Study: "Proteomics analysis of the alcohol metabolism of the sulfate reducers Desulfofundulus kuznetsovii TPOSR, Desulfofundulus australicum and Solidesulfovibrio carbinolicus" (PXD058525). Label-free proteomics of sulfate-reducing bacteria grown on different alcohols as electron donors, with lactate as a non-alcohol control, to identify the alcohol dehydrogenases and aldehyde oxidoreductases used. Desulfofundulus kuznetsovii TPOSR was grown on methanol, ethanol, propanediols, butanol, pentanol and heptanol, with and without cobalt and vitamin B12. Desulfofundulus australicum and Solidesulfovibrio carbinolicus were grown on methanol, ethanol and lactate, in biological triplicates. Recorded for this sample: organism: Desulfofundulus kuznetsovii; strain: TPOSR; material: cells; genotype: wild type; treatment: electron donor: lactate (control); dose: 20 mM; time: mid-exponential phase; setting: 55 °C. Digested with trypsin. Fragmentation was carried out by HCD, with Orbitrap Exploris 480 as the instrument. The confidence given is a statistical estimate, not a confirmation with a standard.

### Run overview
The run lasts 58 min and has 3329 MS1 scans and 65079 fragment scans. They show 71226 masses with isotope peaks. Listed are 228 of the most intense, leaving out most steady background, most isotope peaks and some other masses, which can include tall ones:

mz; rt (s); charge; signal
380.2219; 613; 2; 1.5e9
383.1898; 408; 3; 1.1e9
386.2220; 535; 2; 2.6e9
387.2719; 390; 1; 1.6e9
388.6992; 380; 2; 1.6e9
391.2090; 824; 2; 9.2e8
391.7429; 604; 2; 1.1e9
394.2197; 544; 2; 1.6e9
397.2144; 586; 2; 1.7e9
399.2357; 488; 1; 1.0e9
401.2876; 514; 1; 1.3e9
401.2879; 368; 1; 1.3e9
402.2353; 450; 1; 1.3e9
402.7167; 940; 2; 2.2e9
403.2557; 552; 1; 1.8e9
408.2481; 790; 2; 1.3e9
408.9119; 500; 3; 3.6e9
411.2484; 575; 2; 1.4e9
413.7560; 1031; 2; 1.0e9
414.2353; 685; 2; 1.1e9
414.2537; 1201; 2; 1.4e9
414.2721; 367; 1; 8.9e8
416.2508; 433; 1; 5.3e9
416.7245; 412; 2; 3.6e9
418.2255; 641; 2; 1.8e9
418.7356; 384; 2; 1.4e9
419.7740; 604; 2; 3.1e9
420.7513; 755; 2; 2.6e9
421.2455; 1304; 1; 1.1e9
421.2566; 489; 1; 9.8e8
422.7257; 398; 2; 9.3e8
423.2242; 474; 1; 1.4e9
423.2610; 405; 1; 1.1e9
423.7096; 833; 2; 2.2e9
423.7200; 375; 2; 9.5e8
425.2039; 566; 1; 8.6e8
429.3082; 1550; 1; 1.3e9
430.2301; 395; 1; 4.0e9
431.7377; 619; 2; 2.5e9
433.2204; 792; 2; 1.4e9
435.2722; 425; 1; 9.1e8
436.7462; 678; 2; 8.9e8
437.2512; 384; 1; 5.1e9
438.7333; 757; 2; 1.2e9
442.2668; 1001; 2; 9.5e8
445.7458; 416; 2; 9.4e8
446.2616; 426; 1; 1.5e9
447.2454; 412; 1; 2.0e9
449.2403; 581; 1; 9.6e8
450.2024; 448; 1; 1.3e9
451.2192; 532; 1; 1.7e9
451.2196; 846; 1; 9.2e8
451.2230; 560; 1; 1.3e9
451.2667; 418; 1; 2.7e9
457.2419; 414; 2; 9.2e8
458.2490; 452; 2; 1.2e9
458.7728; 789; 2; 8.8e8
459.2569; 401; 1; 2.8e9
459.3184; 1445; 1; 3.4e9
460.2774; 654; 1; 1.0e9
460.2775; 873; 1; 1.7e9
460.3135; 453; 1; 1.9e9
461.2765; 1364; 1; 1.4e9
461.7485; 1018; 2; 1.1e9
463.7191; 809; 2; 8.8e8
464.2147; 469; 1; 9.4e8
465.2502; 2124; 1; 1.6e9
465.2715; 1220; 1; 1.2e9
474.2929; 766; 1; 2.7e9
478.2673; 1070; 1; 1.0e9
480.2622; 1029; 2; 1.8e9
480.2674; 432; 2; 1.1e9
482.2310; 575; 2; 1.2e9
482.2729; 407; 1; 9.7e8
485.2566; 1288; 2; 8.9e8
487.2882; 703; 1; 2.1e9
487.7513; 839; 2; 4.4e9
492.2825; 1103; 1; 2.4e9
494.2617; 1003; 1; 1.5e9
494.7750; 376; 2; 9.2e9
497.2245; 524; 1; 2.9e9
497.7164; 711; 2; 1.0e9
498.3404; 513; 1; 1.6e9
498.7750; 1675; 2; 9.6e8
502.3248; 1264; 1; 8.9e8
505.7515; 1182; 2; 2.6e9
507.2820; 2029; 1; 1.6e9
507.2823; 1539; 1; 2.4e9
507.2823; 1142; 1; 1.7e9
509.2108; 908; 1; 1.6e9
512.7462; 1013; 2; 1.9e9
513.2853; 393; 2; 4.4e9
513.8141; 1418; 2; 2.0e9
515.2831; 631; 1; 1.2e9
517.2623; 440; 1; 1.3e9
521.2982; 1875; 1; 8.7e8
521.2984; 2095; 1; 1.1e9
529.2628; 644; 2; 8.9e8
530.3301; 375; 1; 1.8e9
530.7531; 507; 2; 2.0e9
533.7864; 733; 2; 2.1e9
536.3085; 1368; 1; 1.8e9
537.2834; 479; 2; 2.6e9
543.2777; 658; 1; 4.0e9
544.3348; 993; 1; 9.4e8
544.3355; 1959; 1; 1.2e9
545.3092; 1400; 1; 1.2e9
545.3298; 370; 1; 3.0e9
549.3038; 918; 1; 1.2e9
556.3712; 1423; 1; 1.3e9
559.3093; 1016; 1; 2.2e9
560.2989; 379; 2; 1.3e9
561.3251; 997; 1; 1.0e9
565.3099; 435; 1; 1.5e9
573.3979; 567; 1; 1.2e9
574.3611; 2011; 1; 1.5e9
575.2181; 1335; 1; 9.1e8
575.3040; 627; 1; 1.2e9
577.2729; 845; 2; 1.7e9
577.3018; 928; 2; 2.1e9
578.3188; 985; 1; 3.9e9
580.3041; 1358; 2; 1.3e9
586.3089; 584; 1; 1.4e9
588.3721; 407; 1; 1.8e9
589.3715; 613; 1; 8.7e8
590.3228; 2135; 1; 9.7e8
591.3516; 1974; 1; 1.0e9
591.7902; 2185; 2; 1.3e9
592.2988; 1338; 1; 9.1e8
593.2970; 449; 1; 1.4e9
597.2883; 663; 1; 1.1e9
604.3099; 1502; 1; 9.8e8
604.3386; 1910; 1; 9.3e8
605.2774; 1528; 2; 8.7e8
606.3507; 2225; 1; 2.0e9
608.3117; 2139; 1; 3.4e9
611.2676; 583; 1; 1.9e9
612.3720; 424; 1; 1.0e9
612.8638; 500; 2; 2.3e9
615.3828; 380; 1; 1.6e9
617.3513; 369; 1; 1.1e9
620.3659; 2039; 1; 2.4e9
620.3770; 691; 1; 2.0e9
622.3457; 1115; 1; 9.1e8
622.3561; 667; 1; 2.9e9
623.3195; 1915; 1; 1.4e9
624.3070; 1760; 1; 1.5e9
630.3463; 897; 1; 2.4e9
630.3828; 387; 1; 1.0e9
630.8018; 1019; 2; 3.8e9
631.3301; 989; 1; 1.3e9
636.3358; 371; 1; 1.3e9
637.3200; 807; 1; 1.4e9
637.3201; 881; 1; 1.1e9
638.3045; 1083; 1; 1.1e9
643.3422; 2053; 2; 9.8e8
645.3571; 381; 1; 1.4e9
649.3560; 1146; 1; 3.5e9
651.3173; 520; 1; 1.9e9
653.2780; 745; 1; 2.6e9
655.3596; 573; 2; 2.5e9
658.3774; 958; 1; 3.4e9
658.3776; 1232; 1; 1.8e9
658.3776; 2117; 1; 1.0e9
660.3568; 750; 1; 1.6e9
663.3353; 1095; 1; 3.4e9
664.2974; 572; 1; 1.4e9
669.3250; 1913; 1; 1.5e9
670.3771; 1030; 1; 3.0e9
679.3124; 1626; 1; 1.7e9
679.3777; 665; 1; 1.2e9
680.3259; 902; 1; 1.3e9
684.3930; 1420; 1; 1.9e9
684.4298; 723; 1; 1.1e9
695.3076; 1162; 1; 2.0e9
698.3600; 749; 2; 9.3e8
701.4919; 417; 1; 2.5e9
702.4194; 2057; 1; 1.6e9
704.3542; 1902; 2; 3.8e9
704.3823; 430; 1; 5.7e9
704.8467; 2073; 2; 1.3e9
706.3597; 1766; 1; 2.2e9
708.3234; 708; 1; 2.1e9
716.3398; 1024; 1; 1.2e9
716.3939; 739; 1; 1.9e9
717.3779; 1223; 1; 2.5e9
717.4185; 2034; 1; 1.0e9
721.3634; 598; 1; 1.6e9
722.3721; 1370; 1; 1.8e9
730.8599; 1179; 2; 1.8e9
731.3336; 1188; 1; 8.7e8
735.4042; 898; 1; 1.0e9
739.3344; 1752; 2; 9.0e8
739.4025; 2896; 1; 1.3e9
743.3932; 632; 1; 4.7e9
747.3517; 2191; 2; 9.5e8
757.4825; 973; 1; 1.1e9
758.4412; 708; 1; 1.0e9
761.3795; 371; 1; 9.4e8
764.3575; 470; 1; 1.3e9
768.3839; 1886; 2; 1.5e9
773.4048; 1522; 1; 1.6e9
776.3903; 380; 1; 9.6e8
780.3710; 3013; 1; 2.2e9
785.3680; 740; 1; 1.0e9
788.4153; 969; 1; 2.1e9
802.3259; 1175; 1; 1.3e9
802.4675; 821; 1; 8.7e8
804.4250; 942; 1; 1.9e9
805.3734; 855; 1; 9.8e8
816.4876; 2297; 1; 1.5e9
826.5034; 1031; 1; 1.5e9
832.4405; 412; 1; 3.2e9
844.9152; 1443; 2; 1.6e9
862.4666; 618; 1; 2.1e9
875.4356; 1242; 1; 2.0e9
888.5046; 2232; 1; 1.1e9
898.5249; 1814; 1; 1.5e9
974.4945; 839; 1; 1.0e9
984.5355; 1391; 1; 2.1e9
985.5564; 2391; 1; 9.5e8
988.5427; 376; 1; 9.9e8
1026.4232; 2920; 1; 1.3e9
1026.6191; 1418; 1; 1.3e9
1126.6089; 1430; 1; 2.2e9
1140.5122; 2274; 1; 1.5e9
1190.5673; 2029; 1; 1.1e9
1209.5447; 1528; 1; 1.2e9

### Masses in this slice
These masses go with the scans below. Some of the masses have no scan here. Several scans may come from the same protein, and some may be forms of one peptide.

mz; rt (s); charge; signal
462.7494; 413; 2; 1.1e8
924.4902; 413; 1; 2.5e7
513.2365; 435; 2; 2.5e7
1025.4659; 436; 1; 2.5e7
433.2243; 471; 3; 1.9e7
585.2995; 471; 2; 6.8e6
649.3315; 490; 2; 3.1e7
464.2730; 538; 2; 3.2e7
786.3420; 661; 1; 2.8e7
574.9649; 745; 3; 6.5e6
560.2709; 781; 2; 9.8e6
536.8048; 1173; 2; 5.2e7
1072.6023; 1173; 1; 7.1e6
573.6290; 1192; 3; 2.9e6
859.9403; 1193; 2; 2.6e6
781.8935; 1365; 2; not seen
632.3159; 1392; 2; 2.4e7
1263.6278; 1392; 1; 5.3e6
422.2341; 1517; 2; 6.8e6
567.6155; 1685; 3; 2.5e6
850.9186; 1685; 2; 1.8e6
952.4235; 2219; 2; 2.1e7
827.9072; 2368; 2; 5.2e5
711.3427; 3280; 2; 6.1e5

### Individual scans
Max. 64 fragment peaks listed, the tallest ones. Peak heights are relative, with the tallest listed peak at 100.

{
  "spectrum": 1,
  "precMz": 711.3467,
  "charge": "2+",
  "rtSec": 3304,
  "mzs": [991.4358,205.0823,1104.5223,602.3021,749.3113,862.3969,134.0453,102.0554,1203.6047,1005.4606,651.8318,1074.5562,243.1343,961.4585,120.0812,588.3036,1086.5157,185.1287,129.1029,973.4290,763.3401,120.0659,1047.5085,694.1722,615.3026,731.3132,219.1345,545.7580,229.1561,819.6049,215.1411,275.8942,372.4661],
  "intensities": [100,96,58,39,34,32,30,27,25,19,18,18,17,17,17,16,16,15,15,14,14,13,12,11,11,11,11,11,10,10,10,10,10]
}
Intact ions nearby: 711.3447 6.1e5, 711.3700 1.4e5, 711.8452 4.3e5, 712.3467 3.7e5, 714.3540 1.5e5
Putative peptide: no confident match

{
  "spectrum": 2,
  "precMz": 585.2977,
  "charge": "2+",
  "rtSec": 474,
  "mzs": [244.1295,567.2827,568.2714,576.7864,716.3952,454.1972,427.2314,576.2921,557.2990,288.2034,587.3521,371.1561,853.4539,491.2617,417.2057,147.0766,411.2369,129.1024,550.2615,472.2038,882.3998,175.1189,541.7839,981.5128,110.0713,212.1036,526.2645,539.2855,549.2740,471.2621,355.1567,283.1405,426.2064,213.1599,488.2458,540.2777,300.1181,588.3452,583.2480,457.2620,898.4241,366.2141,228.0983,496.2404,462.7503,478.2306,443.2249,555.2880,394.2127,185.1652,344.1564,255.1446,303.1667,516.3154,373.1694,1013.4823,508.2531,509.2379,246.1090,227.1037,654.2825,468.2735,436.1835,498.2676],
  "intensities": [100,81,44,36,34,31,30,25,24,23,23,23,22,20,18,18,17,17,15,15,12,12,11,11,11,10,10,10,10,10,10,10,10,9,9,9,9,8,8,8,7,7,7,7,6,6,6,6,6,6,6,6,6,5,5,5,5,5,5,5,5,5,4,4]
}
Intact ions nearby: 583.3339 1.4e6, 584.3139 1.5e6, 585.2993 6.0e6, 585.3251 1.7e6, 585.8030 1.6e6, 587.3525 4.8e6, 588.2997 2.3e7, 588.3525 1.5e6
Putative peptide: STGAHEAVELR [99%]
Fragment assignments:
p-NH3²⁺	576.7864
y6	716.3952
y7²⁺	427.2314
p-H2O²⁺	576.2921
y2	288.2034
y5	587.3521
y7	853.4539
y9²⁺	491.2617
b9	882.3998
y1	175.1189
y10²⁺	541.7839
y9	981.5128
H immonium	110.0713
b6	583.2480
b3-H2O	228.0983
y8²⁺	462.7503
y4	516.3154
b3	246.1090
b7	654.2825

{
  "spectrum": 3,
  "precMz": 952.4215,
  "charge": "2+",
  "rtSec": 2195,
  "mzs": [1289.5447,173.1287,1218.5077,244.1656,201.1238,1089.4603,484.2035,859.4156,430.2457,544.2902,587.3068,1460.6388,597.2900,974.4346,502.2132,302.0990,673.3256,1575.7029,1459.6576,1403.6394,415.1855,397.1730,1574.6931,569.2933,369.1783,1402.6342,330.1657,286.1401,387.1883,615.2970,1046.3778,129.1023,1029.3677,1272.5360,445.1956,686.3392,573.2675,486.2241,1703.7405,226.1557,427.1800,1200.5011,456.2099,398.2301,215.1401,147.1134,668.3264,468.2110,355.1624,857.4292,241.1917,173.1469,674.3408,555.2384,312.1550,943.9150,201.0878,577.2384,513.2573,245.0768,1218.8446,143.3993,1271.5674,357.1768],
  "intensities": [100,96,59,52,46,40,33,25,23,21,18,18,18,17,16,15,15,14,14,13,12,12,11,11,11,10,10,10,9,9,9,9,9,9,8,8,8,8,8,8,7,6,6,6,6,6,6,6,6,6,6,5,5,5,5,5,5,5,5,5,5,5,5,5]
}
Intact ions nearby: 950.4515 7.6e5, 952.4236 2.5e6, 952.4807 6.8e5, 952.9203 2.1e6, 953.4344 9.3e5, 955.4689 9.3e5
Putative peptide: SIEDGLAEDDWENWPK [99%]
Fragment assignments:
y10	1289.5447
a2	173.1287
y9	1218.5077
y2	244.1656
b2	201.1238
y8	1089.4603
b5-H2O	484.2035
y6	859.4156
y3	430.2457
y4	544.2902
a6	587.3068
b6-H2O	597.2900
y7	974.4346
b5	502.2132
int EDG	302.0990
y5	673.3256
y13 iso1	1575.7029
y12	1459.6576
y11 iso1	1403.6394
int IEDG	415.1855
y13	1574.6931
y11	1402.6342
b3	330.1657
int DGL	286.1401
b6	615.2970
y1-H2O	129.1023
y10-NH3	1272.5360
b4	445.1956
b7	686.3392
y14	1703.7405
y2-H2O	226.1557
b4-H2O	427.1800
y9-H2O	1200.5011
y1	147.1134
b7-H2O	668.3264
b3-H2O	312.1550
p-NH3²⁺	943.9150
int AE	201.0878
int ED	245.0768
int DGLA	357.1768

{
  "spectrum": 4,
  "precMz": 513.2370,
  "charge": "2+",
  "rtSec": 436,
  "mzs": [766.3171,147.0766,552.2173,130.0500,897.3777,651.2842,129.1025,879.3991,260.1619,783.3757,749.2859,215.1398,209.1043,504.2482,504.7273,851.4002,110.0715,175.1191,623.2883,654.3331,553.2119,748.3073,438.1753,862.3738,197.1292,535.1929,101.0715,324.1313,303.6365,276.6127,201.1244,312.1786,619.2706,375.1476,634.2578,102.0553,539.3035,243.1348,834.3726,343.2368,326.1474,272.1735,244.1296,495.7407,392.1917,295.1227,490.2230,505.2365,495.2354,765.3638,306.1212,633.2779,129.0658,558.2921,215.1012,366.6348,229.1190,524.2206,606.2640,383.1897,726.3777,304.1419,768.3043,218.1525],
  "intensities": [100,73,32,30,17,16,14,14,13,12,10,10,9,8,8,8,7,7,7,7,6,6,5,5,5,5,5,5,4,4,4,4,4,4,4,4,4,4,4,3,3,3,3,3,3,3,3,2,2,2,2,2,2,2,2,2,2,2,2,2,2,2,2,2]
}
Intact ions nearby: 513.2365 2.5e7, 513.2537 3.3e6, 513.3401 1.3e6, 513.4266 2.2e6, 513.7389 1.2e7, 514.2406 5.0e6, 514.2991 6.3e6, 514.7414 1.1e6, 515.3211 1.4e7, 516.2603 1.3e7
Putative peptide: HADNNVDIQ [99%]
Fragment assignments:
b7	766.3171
y1	147.0766
b5	552.2173
y1-NH3	130.0500
b6	651.2842
b8	879.3991
y2	260.1619
b7-NH3	749.2859
b2	209.1043
p-NH3²⁺	504.7273
a8	851.4002
H immonium	110.0715
a6	623.2883
b7-H2O	748.3073
b4	438.1753
b8-NH3	862.3738
b5-NH3	535.1929
Q immonium	101.0715
b3	324.1313
b5²⁺	276.6127
int DI-CO	201.1244
b7-NH3²⁺	375.1476
b6-NH3	634.2578
y2-NH3	243.1348
b6²⁺	326.1474
b3-H2O	306.1212
b6-H2O	633.2779
y1-H2O	129.0658
int VD	215.1012
int DI	229.1190
a5	524.2206

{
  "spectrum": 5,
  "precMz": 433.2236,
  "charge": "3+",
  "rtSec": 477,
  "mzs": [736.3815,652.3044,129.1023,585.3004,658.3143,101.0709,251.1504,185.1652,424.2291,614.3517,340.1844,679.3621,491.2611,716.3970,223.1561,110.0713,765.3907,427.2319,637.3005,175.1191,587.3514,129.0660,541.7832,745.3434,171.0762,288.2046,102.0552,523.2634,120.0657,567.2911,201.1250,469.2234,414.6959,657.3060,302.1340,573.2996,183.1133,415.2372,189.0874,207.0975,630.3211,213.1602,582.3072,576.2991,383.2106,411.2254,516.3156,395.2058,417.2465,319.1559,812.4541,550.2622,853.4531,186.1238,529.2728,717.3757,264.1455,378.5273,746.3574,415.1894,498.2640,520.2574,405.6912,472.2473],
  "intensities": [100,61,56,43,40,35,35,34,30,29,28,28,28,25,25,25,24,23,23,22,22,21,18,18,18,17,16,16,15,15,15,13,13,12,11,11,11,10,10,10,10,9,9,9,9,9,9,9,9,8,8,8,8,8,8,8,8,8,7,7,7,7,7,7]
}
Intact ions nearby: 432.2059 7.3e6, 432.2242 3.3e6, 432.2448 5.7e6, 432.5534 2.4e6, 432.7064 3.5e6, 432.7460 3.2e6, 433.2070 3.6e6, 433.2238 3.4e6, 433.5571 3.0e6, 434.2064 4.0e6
Against scan 2, the neutral mass is about 128.07 Da heavier. The two peak together, so the shorter may have broken off the longer in the ion source. The peaks in common include scan 2's y2, y4, y5, y6, y7, y7²⁺, y9²⁺ and y10²⁺.
Putative peptide: GASTGAHEAVELR [99%]
Fragment assignments:
y11²⁺	585.3004
a2	101.0709
y9²⁺	491.2611
y6	716.3970
H immonium	110.0713
y7²⁺	427.2319
y1	175.1191
y5	587.3514
b2	129.0660
y10²⁺	541.7832
y2	288.2046
E immonium	102.0552
y11-H2O²⁺	576.2991
y4	516.3156
y3	417.2465
y7	853.4531

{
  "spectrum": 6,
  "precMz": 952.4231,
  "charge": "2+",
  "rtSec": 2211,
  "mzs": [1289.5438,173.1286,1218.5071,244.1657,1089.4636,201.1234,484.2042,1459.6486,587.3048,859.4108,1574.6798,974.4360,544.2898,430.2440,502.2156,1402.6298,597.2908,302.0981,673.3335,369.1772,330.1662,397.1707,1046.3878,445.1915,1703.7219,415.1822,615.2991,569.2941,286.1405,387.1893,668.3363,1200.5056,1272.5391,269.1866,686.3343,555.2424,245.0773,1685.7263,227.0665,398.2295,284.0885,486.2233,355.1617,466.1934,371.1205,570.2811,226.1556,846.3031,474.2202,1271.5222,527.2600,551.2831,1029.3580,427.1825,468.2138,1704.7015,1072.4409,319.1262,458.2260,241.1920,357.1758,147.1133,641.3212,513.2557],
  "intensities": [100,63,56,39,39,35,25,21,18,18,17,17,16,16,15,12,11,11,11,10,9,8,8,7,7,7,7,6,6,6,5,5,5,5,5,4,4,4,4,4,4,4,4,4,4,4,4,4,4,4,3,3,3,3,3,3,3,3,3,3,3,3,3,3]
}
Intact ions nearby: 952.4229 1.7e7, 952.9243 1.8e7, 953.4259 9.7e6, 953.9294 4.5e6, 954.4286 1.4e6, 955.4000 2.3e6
The same precursor as scan 3 and at about the same time. Recurring here: that scan's y7, y8, y9, y10, y11, y12, y13 and y14.
Putative peptide: SIEDGLAEDDWENWPK [99%]
Fragment assignments:
y10	1289.5438
a2	173.1286
y9	1218.5071
y2	244.1657
y8	1089.4636
b2	201.1234
b5-H2O	484.2042
y12	1459.6486
a6	587.3048
y6	859.4108
y13	1574.6798
y7	974.4360
y4	544.2898
y3	430.2440
b5	502.2156
y11	1402.6298
b6-H2O	597.2908
int EDG	302.0981
y5	673.3335
b3	330.1662
b4	445.1915
y14	1703.7219
int IEDG	415.1822
b6	615.2991
int DGL	286.1405
y9-H2O	1200.5056
b7	686.3343
int ED	245.0773
int ED-H2O	227.0665
int EDG-H2O	284.0885
y2-H2O	226.1556
a5	474.2202
y10-H2O	1271.5222
y4-NH3	527.2600
b4-H2O	427.1825
y8-NH3	1072.4409
int DGLA	357.1758
y1	147.1133

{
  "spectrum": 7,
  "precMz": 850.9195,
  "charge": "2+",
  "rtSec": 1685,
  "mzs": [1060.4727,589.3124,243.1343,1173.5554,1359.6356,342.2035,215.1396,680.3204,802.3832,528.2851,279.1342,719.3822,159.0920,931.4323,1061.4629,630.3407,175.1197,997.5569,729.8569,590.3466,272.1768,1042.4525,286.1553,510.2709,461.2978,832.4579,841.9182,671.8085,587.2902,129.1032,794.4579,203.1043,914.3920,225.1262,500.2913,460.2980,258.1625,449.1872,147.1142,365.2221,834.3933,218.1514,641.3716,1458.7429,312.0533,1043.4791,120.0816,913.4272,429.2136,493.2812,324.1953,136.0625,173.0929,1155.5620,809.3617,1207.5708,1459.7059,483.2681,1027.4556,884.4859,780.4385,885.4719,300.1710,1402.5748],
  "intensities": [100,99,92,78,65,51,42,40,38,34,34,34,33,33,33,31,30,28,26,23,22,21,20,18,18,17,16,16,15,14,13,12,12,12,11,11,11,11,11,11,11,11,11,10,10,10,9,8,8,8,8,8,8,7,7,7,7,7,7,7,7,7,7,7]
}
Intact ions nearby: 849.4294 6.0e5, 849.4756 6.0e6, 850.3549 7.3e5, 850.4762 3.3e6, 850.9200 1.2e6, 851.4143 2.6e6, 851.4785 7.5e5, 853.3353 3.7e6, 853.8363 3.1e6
Putative peptide: ELVWIEEGDHQFAK [99%]
Fragment assignments:
y9	1060.4727
b2	243.1343
y10	1173.5554
y11	1359.6356
b3	342.2035
a2	215.1396
y11²⁺	680.3204
y7	802.3832
b4	528.2851
W immonium	159.0920
y8	931.4323
y5	630.3407
y12²⁺	729.8569
int WI-CO	272.1768
y9-H2O	1042.4525
int VW	286.1553
b4-H2O	510.2709
p-H2O²⁺	841.9182
y11-NH3²⁺	671.8085
y10²⁺	587.2902
y1-H2O	129.1032
y8-NH3	914.3920
b2-H2O	225.1262
a4	500.2913
int VW-CO	258.1625
y1	147.1142
y3	365.2221
y2	218.1514
b5	641.3716
F immonium	120.0816
y8-H2O	913.4272
int WIE	429.2136
y4	493.2812
b3-H2O	324.1953
y10-H2O	1155.5620
int WI	300.1710

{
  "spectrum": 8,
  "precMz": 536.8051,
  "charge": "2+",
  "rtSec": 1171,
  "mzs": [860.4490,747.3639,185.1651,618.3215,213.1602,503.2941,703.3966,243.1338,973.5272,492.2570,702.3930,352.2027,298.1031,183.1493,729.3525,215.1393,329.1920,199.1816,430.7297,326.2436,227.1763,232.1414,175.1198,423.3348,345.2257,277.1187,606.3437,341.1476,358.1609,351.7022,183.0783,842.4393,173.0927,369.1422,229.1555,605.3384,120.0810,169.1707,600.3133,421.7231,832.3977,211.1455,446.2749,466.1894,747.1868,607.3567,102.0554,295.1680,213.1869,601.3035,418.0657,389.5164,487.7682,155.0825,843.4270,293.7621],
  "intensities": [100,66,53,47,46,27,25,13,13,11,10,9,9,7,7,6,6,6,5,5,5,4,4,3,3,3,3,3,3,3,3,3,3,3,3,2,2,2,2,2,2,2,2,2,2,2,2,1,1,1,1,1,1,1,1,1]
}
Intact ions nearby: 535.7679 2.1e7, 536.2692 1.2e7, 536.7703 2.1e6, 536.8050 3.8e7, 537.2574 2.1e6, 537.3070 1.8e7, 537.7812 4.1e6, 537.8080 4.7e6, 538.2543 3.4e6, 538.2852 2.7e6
Putative peptide: VLLEDGTLGR [99%]
Fragment assignments:
y8	860.4490
y7	747.3639
a2	185.1651
y6	618.3215
b2	213.1602
y5	503.2941
int LE	243.1338
y9	973.5272
y7-H2O	729.3525
int TL	215.1393
int LL-CO	199.1816
y8²⁺	430.7297
b3	326.2436
int LL	227.1763
y2	232.1414
y1	175.1198
y3	345.2257
int LED	358.1609
y8-H2O	842.4393
y6-H2O	600.3133
y8-H2O²⁺	421.7231
y4	446.2749
E immonium	102.0554
y6-NH3	601.3035
y8-NH3	843.4270

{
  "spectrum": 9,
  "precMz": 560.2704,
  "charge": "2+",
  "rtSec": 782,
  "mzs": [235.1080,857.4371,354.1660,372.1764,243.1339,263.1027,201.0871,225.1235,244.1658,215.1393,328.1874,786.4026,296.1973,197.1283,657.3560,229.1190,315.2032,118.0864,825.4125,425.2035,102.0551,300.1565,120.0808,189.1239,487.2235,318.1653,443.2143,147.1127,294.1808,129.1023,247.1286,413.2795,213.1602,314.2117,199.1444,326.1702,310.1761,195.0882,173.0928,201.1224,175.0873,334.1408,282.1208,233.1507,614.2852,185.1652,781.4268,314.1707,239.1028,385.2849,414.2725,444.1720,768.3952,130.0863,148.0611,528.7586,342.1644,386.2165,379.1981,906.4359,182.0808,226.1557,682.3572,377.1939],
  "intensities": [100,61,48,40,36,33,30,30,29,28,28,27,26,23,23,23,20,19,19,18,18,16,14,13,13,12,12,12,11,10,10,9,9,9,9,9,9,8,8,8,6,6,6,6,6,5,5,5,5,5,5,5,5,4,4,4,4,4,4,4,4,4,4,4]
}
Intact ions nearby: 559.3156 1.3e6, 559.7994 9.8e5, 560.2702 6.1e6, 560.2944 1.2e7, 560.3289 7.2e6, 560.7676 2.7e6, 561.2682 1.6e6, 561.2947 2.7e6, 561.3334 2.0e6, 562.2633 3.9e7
Putative peptide: DFAENEVAPK [99%]
Fragment assignments:
a2	235.1080
y8	857.4371
b2	263.1027
y2	244.1658
y7	786.4026
y6	657.3560
y3	315.2032
E immonium	102.0551
int EVA	300.1565
F immonium	120.0808
y1	147.1127
y1-H2O	129.1023
b3	334.1408
y4	414.2725
int AENE	444.1720
y7-H2O	768.3952
y1-NH3	130.0863
y2-H2O	226.1557

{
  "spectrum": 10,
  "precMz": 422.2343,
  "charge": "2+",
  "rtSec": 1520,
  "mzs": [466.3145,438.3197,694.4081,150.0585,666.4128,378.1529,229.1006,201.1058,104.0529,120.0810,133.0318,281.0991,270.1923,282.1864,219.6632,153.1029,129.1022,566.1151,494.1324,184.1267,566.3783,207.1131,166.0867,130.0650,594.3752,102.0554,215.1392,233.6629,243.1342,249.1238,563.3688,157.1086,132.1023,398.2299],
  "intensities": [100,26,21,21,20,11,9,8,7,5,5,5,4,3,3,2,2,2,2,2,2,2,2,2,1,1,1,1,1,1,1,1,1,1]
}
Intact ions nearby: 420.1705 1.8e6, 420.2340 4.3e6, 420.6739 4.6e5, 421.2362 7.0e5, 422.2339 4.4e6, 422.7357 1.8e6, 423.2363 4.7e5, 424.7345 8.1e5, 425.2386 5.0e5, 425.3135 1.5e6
Putative peptide: RLPVPMM [90%]
Fragment assignments:
b4	466.3145
a4	438.3197
b6	694.4081
y1	150.0585
a6	666.4128
y3	378.1529
int PM	229.1006
int PM-CO	201.1058
M immonium	104.0529
y2	281.0991
b2	270.1923
b5²⁺	282.1864
b4²⁺	233.6629
b5	563.3688

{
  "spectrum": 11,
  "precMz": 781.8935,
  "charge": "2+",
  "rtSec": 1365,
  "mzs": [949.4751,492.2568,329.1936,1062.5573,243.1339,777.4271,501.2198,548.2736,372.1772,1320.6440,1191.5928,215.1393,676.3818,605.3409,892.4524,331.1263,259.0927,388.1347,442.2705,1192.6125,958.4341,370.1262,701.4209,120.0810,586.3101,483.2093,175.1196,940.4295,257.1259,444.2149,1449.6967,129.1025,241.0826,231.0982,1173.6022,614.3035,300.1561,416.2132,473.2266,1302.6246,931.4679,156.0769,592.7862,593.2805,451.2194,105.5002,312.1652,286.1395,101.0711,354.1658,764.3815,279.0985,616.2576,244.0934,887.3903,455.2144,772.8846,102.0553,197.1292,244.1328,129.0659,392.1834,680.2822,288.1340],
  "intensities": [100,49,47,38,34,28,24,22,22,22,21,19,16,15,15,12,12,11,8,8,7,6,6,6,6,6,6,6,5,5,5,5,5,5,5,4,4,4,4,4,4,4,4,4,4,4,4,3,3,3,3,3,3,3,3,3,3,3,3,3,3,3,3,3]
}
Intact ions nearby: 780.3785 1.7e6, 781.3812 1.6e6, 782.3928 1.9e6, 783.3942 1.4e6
Putative peptide: IEEELGDTAIYPGR [99%]
Fragment assignments:
y9	949.4751
y4	492.2568
y3	329.1936
y10	1062.5573
b2	243.1339
y7	777.4271
b4	501.2198
b3	372.1772
y12	1320.6440
y11	1191.5928
a2	215.1393
y6	676.3818
y5	605.3409
y8	892.4524
int EE	259.0927
int EEE	388.1347
b9	958.4341
int EEE-H2O	370.1262
a5	586.3101
b4-H2O	483.2093
y1	175.1196
b9-H2O	940.4295
y13	1449.6967
int EE-H2O	241.0826
int EE-CO	231.0982
b5	614.3035
int ELG	300.1561
a4	473.2266
y12-H2O	1302.6246
y9-H2O	931.4679
y3-NH3	312.1652
int LGD	286.1395
b3-H2O	354.1658
p-H2O²⁺	772.8846
E immonium	102.0553

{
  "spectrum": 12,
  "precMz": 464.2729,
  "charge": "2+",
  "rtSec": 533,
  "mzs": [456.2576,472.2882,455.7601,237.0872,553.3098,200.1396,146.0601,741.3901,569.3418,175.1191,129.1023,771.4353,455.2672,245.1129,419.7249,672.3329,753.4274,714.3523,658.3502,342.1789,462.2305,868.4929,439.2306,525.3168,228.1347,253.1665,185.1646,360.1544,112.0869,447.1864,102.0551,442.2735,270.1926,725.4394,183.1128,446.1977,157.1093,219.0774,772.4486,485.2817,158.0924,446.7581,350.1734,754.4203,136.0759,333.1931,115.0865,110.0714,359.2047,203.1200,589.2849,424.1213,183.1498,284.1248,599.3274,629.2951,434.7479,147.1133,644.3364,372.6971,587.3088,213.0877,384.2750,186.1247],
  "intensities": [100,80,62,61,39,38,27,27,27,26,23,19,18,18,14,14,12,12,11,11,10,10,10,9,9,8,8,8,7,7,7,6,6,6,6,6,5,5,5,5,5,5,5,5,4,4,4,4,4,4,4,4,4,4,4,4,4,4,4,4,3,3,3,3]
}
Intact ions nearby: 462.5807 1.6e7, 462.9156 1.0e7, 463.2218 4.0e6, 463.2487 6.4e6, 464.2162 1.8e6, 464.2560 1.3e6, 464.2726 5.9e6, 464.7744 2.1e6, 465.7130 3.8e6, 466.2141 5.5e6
Putative peptide: RLADLPSR [98%]
Fragment assignments:
b4	456.2576
y4	472.2882
p-NH3²⁺	455.7601
b5	569.3418
y1	175.1191
y7	771.4353
p-H2O²⁺	455.2672
b7	753.4274
y6	658.3502
y3-NH3	342.1789
b4-NH3	439.2306
y4-NH3²⁺	228.1347
b2-NH3	253.1665
R-NH3 immonium	112.0869
b2	270.1926
y1-H2O	157.1093
y1-NH3	158.0924
y3	359.2047
y5	587.3088

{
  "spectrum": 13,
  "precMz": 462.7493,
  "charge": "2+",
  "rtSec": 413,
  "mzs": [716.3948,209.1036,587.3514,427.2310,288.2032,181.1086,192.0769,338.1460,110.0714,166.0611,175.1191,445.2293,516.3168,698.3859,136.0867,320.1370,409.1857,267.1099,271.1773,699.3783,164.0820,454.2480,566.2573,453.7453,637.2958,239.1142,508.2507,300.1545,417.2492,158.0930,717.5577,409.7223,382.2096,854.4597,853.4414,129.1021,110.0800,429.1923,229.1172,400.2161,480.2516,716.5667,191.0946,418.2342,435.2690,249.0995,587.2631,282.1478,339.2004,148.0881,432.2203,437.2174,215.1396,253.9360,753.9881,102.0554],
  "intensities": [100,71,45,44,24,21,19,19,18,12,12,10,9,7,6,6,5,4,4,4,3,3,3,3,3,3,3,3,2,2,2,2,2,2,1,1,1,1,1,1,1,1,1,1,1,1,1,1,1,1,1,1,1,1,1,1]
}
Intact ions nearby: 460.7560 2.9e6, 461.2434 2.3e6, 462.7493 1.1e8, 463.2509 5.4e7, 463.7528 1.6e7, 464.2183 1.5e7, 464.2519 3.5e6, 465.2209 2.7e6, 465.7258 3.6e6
Against scan 2, this peptide measures about 245.10 Da lighter. Recurring here: scan 2's y1, y2, y4, y5, y6 and y7²⁺. Moved by the same mass: scan 2's b6 to 338.1460 (b3 here), b7 to 409.1857 (b4 here), b9 to 637.2958 (b6 here).
Putative peptide: AHEAVELR [99%]
Fragment assignments:
y6	716.3948
b2	209.1036
y5	587.3514
y7²⁺	427.2310
y2	288.2032
a2	181.1086
b3	338.1460
H immonium	110.0714
y1	175.1191
y4	516.3168
y6-H2O	698.3859
b3-H2O	320.1370
b4	409.1857
int HE	267.1099
y2-NH3	271.1773
p-H2O²⁺ iso1	454.2480
p-H2O²⁺	453.7453
b6	637.2958
int HE-CO	239.1142
b5	508.2507
int EAV	300.1545
y3	417.2492
y1-NH3	158.0930
int VE	229.1172
y3-NH3	400.2161
b2-H2O	191.0946
int HE-H2O	249.0995
int EAV-H2O	282.1478
int HEAV	437.2174
E immonium	102.0554

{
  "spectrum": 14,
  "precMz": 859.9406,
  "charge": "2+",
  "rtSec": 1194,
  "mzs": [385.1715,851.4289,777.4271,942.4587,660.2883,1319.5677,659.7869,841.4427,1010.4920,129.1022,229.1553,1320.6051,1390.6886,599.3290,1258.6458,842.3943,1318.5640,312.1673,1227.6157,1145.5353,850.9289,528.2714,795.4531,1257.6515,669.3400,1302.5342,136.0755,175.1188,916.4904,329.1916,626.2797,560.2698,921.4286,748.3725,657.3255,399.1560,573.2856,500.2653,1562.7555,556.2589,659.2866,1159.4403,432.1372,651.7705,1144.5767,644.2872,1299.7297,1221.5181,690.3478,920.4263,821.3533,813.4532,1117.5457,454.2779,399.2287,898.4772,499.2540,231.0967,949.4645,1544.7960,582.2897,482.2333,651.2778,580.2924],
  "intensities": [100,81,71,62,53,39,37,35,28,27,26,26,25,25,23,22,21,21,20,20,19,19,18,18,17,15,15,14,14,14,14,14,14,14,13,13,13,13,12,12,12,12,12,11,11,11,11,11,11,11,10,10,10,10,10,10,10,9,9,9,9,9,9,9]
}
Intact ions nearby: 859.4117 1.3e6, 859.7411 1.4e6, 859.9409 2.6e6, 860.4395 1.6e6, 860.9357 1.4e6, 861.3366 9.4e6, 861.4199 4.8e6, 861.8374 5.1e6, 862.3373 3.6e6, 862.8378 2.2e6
Relative to scan 11, the neutral mass is about 156.09 Da heavier. The peaks in common include that scan's y1, y3, y7 and y9. Shifted by that mass: that scan's b2 to 399.2287 (b3 here), b3 to 528.2714 (b4 here), b4 to 657.3255 (b5 here).
Putative peptide: RIEEELGDTAIYPGR [99%]
Fragment assignments:
p-NH3²⁺	851.4289
y7	777.4271
b8	942.4587
b12	1390.6886
y3-NH3	312.1673
b11	1227.6157
p-H2O²⁺	850.9289
b4	528.2714
Y immonium	136.0755
y1	175.1188
y3	329.1916
b5	657.3255
y14	1562.7555
b3	399.2287
y9	949.4645

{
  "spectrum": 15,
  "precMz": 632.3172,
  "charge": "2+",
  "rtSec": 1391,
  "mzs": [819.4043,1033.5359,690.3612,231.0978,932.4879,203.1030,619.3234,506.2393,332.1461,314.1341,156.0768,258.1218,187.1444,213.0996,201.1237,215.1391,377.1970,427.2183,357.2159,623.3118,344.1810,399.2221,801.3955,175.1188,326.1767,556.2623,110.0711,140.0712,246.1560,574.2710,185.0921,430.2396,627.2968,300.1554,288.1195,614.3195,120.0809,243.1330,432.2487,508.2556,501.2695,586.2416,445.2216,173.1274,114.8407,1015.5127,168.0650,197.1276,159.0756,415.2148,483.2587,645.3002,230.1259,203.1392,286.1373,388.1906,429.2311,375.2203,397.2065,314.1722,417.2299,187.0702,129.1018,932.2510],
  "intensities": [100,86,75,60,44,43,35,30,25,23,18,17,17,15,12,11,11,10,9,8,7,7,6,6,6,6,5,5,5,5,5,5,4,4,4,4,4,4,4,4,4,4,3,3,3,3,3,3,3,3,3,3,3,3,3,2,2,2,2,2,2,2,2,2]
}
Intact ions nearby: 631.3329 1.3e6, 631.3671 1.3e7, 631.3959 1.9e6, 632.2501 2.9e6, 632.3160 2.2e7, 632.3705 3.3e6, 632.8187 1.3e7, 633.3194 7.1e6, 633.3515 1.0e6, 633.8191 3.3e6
Putative peptide: TETLEAIEMAR [99%]
Fragment assignments:
y7	819.4043
y9	1033.5359
y6	690.3612
b2	231.0978
y8	932.4879
a2	203.1030
y5	619.3234
y4	506.2393
b3	332.1461
b3-H2O	314.1341
int TL-CO	187.1444
int TL	215.1391
y3	377.1970
b4-H2O	427.2183
p-H2O²⁺	623.3118
int ETL	344.1810
y7-H2O	801.3955
y1	175.1188
b5-H2O	556.2623
y2	246.1560
b5	574.2710
b6-H2O	627.2968
int LE	243.1330
int TL-H2O	197.1276
int LEA	314.1722

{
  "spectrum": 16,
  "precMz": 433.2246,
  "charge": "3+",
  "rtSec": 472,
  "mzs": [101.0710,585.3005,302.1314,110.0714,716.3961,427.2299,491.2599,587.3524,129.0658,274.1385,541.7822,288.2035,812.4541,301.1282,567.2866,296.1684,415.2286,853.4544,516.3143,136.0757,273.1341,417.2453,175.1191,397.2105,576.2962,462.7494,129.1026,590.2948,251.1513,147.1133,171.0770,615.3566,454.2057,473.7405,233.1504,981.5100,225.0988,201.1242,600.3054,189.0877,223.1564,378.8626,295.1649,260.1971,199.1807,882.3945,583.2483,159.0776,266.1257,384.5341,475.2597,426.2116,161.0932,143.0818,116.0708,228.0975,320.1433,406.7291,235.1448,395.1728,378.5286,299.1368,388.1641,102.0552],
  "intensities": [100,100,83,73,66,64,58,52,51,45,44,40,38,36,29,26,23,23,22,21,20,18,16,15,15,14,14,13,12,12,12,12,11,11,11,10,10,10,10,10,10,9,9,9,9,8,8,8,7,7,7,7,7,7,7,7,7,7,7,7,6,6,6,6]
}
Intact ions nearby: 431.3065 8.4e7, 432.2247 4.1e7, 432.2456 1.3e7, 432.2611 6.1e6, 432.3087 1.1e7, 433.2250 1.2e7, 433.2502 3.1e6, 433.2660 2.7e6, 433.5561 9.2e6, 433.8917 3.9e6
The same precursor as scan 5 and at about the same time. Recurring here: that scan's y4, y5, y6, y7, y7²⁺, y9²⁺, y10²⁺ and y11²⁺.
Putative peptide: GASTGAHEAVELR [90%]
Fragment assignments:
a2	101.0710
y11²⁺	585.3005
H immonium	110.0714
y6	716.3961
y7²⁺	427.2299
y9²⁺	491.2599
y5	587.3524
b2	129.0658
y10²⁺	541.7822
y2	288.2035
y7	853.4544
y4	516.3143
y3	417.2453
y1	175.1191
y11-H2O²⁺	576.2962
y8²⁺	462.7494
int ST-H2O	171.0770
y9	981.5100
int ST	189.0877
int AS	159.0776
int GAH	266.1257
int ST-CO	161.0932
b4-H2O	299.1368
E immonium	102.0552

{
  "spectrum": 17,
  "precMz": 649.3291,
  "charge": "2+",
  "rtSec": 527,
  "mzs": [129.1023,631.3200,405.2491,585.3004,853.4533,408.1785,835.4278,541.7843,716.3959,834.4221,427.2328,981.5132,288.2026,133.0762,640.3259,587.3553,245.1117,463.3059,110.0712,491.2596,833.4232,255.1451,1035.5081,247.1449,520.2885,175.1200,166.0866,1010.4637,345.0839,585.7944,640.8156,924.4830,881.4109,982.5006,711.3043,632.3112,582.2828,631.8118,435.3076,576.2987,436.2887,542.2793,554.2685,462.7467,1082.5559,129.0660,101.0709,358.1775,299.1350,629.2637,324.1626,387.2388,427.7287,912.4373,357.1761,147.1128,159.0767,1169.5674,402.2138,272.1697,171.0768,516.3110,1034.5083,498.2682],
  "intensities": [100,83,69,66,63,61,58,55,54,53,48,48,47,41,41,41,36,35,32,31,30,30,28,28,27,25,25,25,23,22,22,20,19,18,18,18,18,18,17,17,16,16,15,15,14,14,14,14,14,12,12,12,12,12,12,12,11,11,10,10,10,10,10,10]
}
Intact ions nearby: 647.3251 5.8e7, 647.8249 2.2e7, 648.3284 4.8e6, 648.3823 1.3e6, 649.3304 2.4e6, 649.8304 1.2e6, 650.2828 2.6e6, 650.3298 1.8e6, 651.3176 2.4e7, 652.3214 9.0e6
The same neutral mass as scan 5, in a different charge state. Shared peaks include scan 5's y4, y5, y6, y7, y7²⁺, y9²⁺, y10²⁺ and y11²⁺.
Putative peptide: GASTGAHEAVELR [99%]
Fragment assignments:
y11²⁺	585.3004
y7	853.4533
y10²⁺	541.7843
y6	716.3959
y7²⁺	427.2328
y9	981.5132
y2	288.2026
p-H2O²⁺	640.3259
y5	587.3553
H immonium	110.0712
y9²⁺	491.2596
y1	175.1200
b11	1010.4637
p-NH3²⁺	640.8156
y8	924.4830
b10	881.4109
b8	711.3043
y11-H2O²⁺	576.2987
y8²⁺	462.7467
y10	1082.5559
b2	129.0660
a2	101.0709
b4-H2O	299.1350
int AS	159.0767
y4	516.3110

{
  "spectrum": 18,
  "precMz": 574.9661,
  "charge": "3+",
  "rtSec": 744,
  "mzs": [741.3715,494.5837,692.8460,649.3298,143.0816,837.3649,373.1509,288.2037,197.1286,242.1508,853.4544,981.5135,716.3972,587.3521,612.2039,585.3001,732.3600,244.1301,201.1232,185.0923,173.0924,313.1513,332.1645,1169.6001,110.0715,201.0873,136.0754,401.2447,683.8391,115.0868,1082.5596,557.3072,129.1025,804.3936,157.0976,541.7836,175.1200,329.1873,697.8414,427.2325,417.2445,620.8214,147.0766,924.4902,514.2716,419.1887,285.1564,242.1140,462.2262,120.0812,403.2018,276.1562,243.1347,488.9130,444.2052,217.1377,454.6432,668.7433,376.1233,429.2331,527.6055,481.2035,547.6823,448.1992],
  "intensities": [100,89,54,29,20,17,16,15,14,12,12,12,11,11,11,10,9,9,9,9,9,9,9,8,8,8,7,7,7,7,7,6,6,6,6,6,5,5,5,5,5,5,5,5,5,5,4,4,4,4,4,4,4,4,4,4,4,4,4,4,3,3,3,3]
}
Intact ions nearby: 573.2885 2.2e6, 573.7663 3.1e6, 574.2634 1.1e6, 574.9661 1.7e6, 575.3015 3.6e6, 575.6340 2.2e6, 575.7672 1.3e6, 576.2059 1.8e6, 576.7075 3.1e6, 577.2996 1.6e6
Against scan 16, this peptide measures about 425.22 Da heavier. Shared peaks include that scan's y3, y5, y6, y7, y7²⁺, y9, y10²⁺ and y11²⁺.
Putative peptide: AAVPSGASTGAHEAVELR [99%]
Fragment assignments:
y15²⁺	741.3715
y15³⁺	494.5837
y14²⁺	692.8460
y13²⁺	649.3298
b2	143.0816
y2	288.2037
int VP	197.1286
b3	242.1508
y7	853.4544
y9	981.5135
y6	716.3972
y5	587.3521
y11²⁺	585.3001
y15-H2O²⁺	732.3600
int PS	185.0923
int EA-CO	173.0924
int PSGA	313.1513
y11	1169.6001
H immonium	110.0715
int EA	201.0873
y14-H2O²⁺	683.8391
a2	115.0868
y10	1082.5596
int PS-CO	157.0976
y10²⁺	541.7836
y1	175.1200
y7²⁺	427.2325
y3	417.2445
y12²⁺	620.8214
y8	924.4902
int PSG	242.1140
int EL	243.1347
y16³⁺	527.6055

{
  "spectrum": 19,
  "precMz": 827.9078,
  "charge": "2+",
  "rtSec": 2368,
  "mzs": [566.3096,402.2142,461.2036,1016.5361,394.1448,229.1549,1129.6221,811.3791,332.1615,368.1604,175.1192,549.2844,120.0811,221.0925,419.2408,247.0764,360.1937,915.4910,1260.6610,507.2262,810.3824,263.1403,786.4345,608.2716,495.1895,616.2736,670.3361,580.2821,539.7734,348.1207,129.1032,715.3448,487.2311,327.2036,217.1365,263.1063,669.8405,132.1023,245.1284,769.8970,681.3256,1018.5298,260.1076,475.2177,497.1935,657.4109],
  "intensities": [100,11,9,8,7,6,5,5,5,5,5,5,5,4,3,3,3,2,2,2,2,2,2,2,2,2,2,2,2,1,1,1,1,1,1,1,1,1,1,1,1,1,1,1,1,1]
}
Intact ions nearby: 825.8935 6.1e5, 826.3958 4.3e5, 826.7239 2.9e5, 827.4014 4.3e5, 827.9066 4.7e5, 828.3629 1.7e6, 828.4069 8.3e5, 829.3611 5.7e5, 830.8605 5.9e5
Putative peptide: MDFMLTEEQQLLR via the M+1 peak [99%]
Fragment assignments:
y8	1016.5361
b3	394.1448
y9	1129.6221
y1	175.1192
F immonium	120.0811
b2	247.0764
y7	915.4910
y10	1260.6610
y5	657.4109

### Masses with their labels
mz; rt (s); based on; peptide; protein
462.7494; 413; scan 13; AHEAVELR; eno
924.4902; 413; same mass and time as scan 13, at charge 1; AHEAVELR; eno
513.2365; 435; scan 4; HADNNVDIQ; eno
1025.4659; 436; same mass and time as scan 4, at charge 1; HADNNVDIQ; eno
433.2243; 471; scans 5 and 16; GASTGAHEAVELR; eno
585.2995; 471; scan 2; STGAHEAVELR; eno
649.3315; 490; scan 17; GASTGAHEAVELR; eno
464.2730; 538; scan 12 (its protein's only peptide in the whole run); RLADLPSR; rplJ (rests on one peptide)
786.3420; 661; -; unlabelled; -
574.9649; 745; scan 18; AAVPSGASTGAHEAVELR; eno
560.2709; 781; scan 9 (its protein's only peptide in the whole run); DFAENEVAPK; Acyl-CoA dehydrogenase (A0A1M6LLM1) (rests on one peptide)
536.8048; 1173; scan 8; VLLEDGTLGR; a variant or close relative of eno
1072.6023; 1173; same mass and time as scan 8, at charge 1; VLLEDGTLGR; a variant or close relative of eno
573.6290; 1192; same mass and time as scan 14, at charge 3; RIEEELGDTAIYPGR; eno
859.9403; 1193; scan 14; RIEEELGDTAIYPGR; eno
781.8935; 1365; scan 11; IEEELGDTAIYPGR; eno
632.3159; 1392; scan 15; TETLEAIEMAR; eno
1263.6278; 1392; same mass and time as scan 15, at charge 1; TETLEAIEMAR; eno
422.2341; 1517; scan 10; RLPVPMM; eno
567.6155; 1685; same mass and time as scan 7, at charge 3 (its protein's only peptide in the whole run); ELVWIEEGDHQFAK; Putative redox protein (A0A1M6BCE9) (rests on one peptide)
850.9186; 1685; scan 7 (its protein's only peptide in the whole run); ELVWIEEGDHQFAK; Putative redox protein (A0A1M6BCE9) (rests on one peptide)
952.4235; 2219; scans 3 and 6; SIEDGLAEDDWENWPK; a variant or close relative of eno
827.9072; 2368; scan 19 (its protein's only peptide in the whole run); MDFMLTEEQQLLR via the M+1 peak; Acyl-CoA dehydrogenase (A0A1M6LLM1) (rests on one peptide)
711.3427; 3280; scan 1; unlabelled; -

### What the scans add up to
- Scans 2, 3, 4, 5, 6, 8, 10, 11, 13, 14, 15, 16, 17 and 18: 11 peptides of Enolase (eno, A0A1M4S9P7, Desulfofundulus australicus) or of its close relatives.
- Scans 9 and 19: 2 peptides of Acyl-CoA dehydrogenase (SAMN02745219_03186, A0A1M6LLM1, Desulfofundulus thermosubterraneus). These scans cover residues 1-13 and 18-27 of its 381 residues.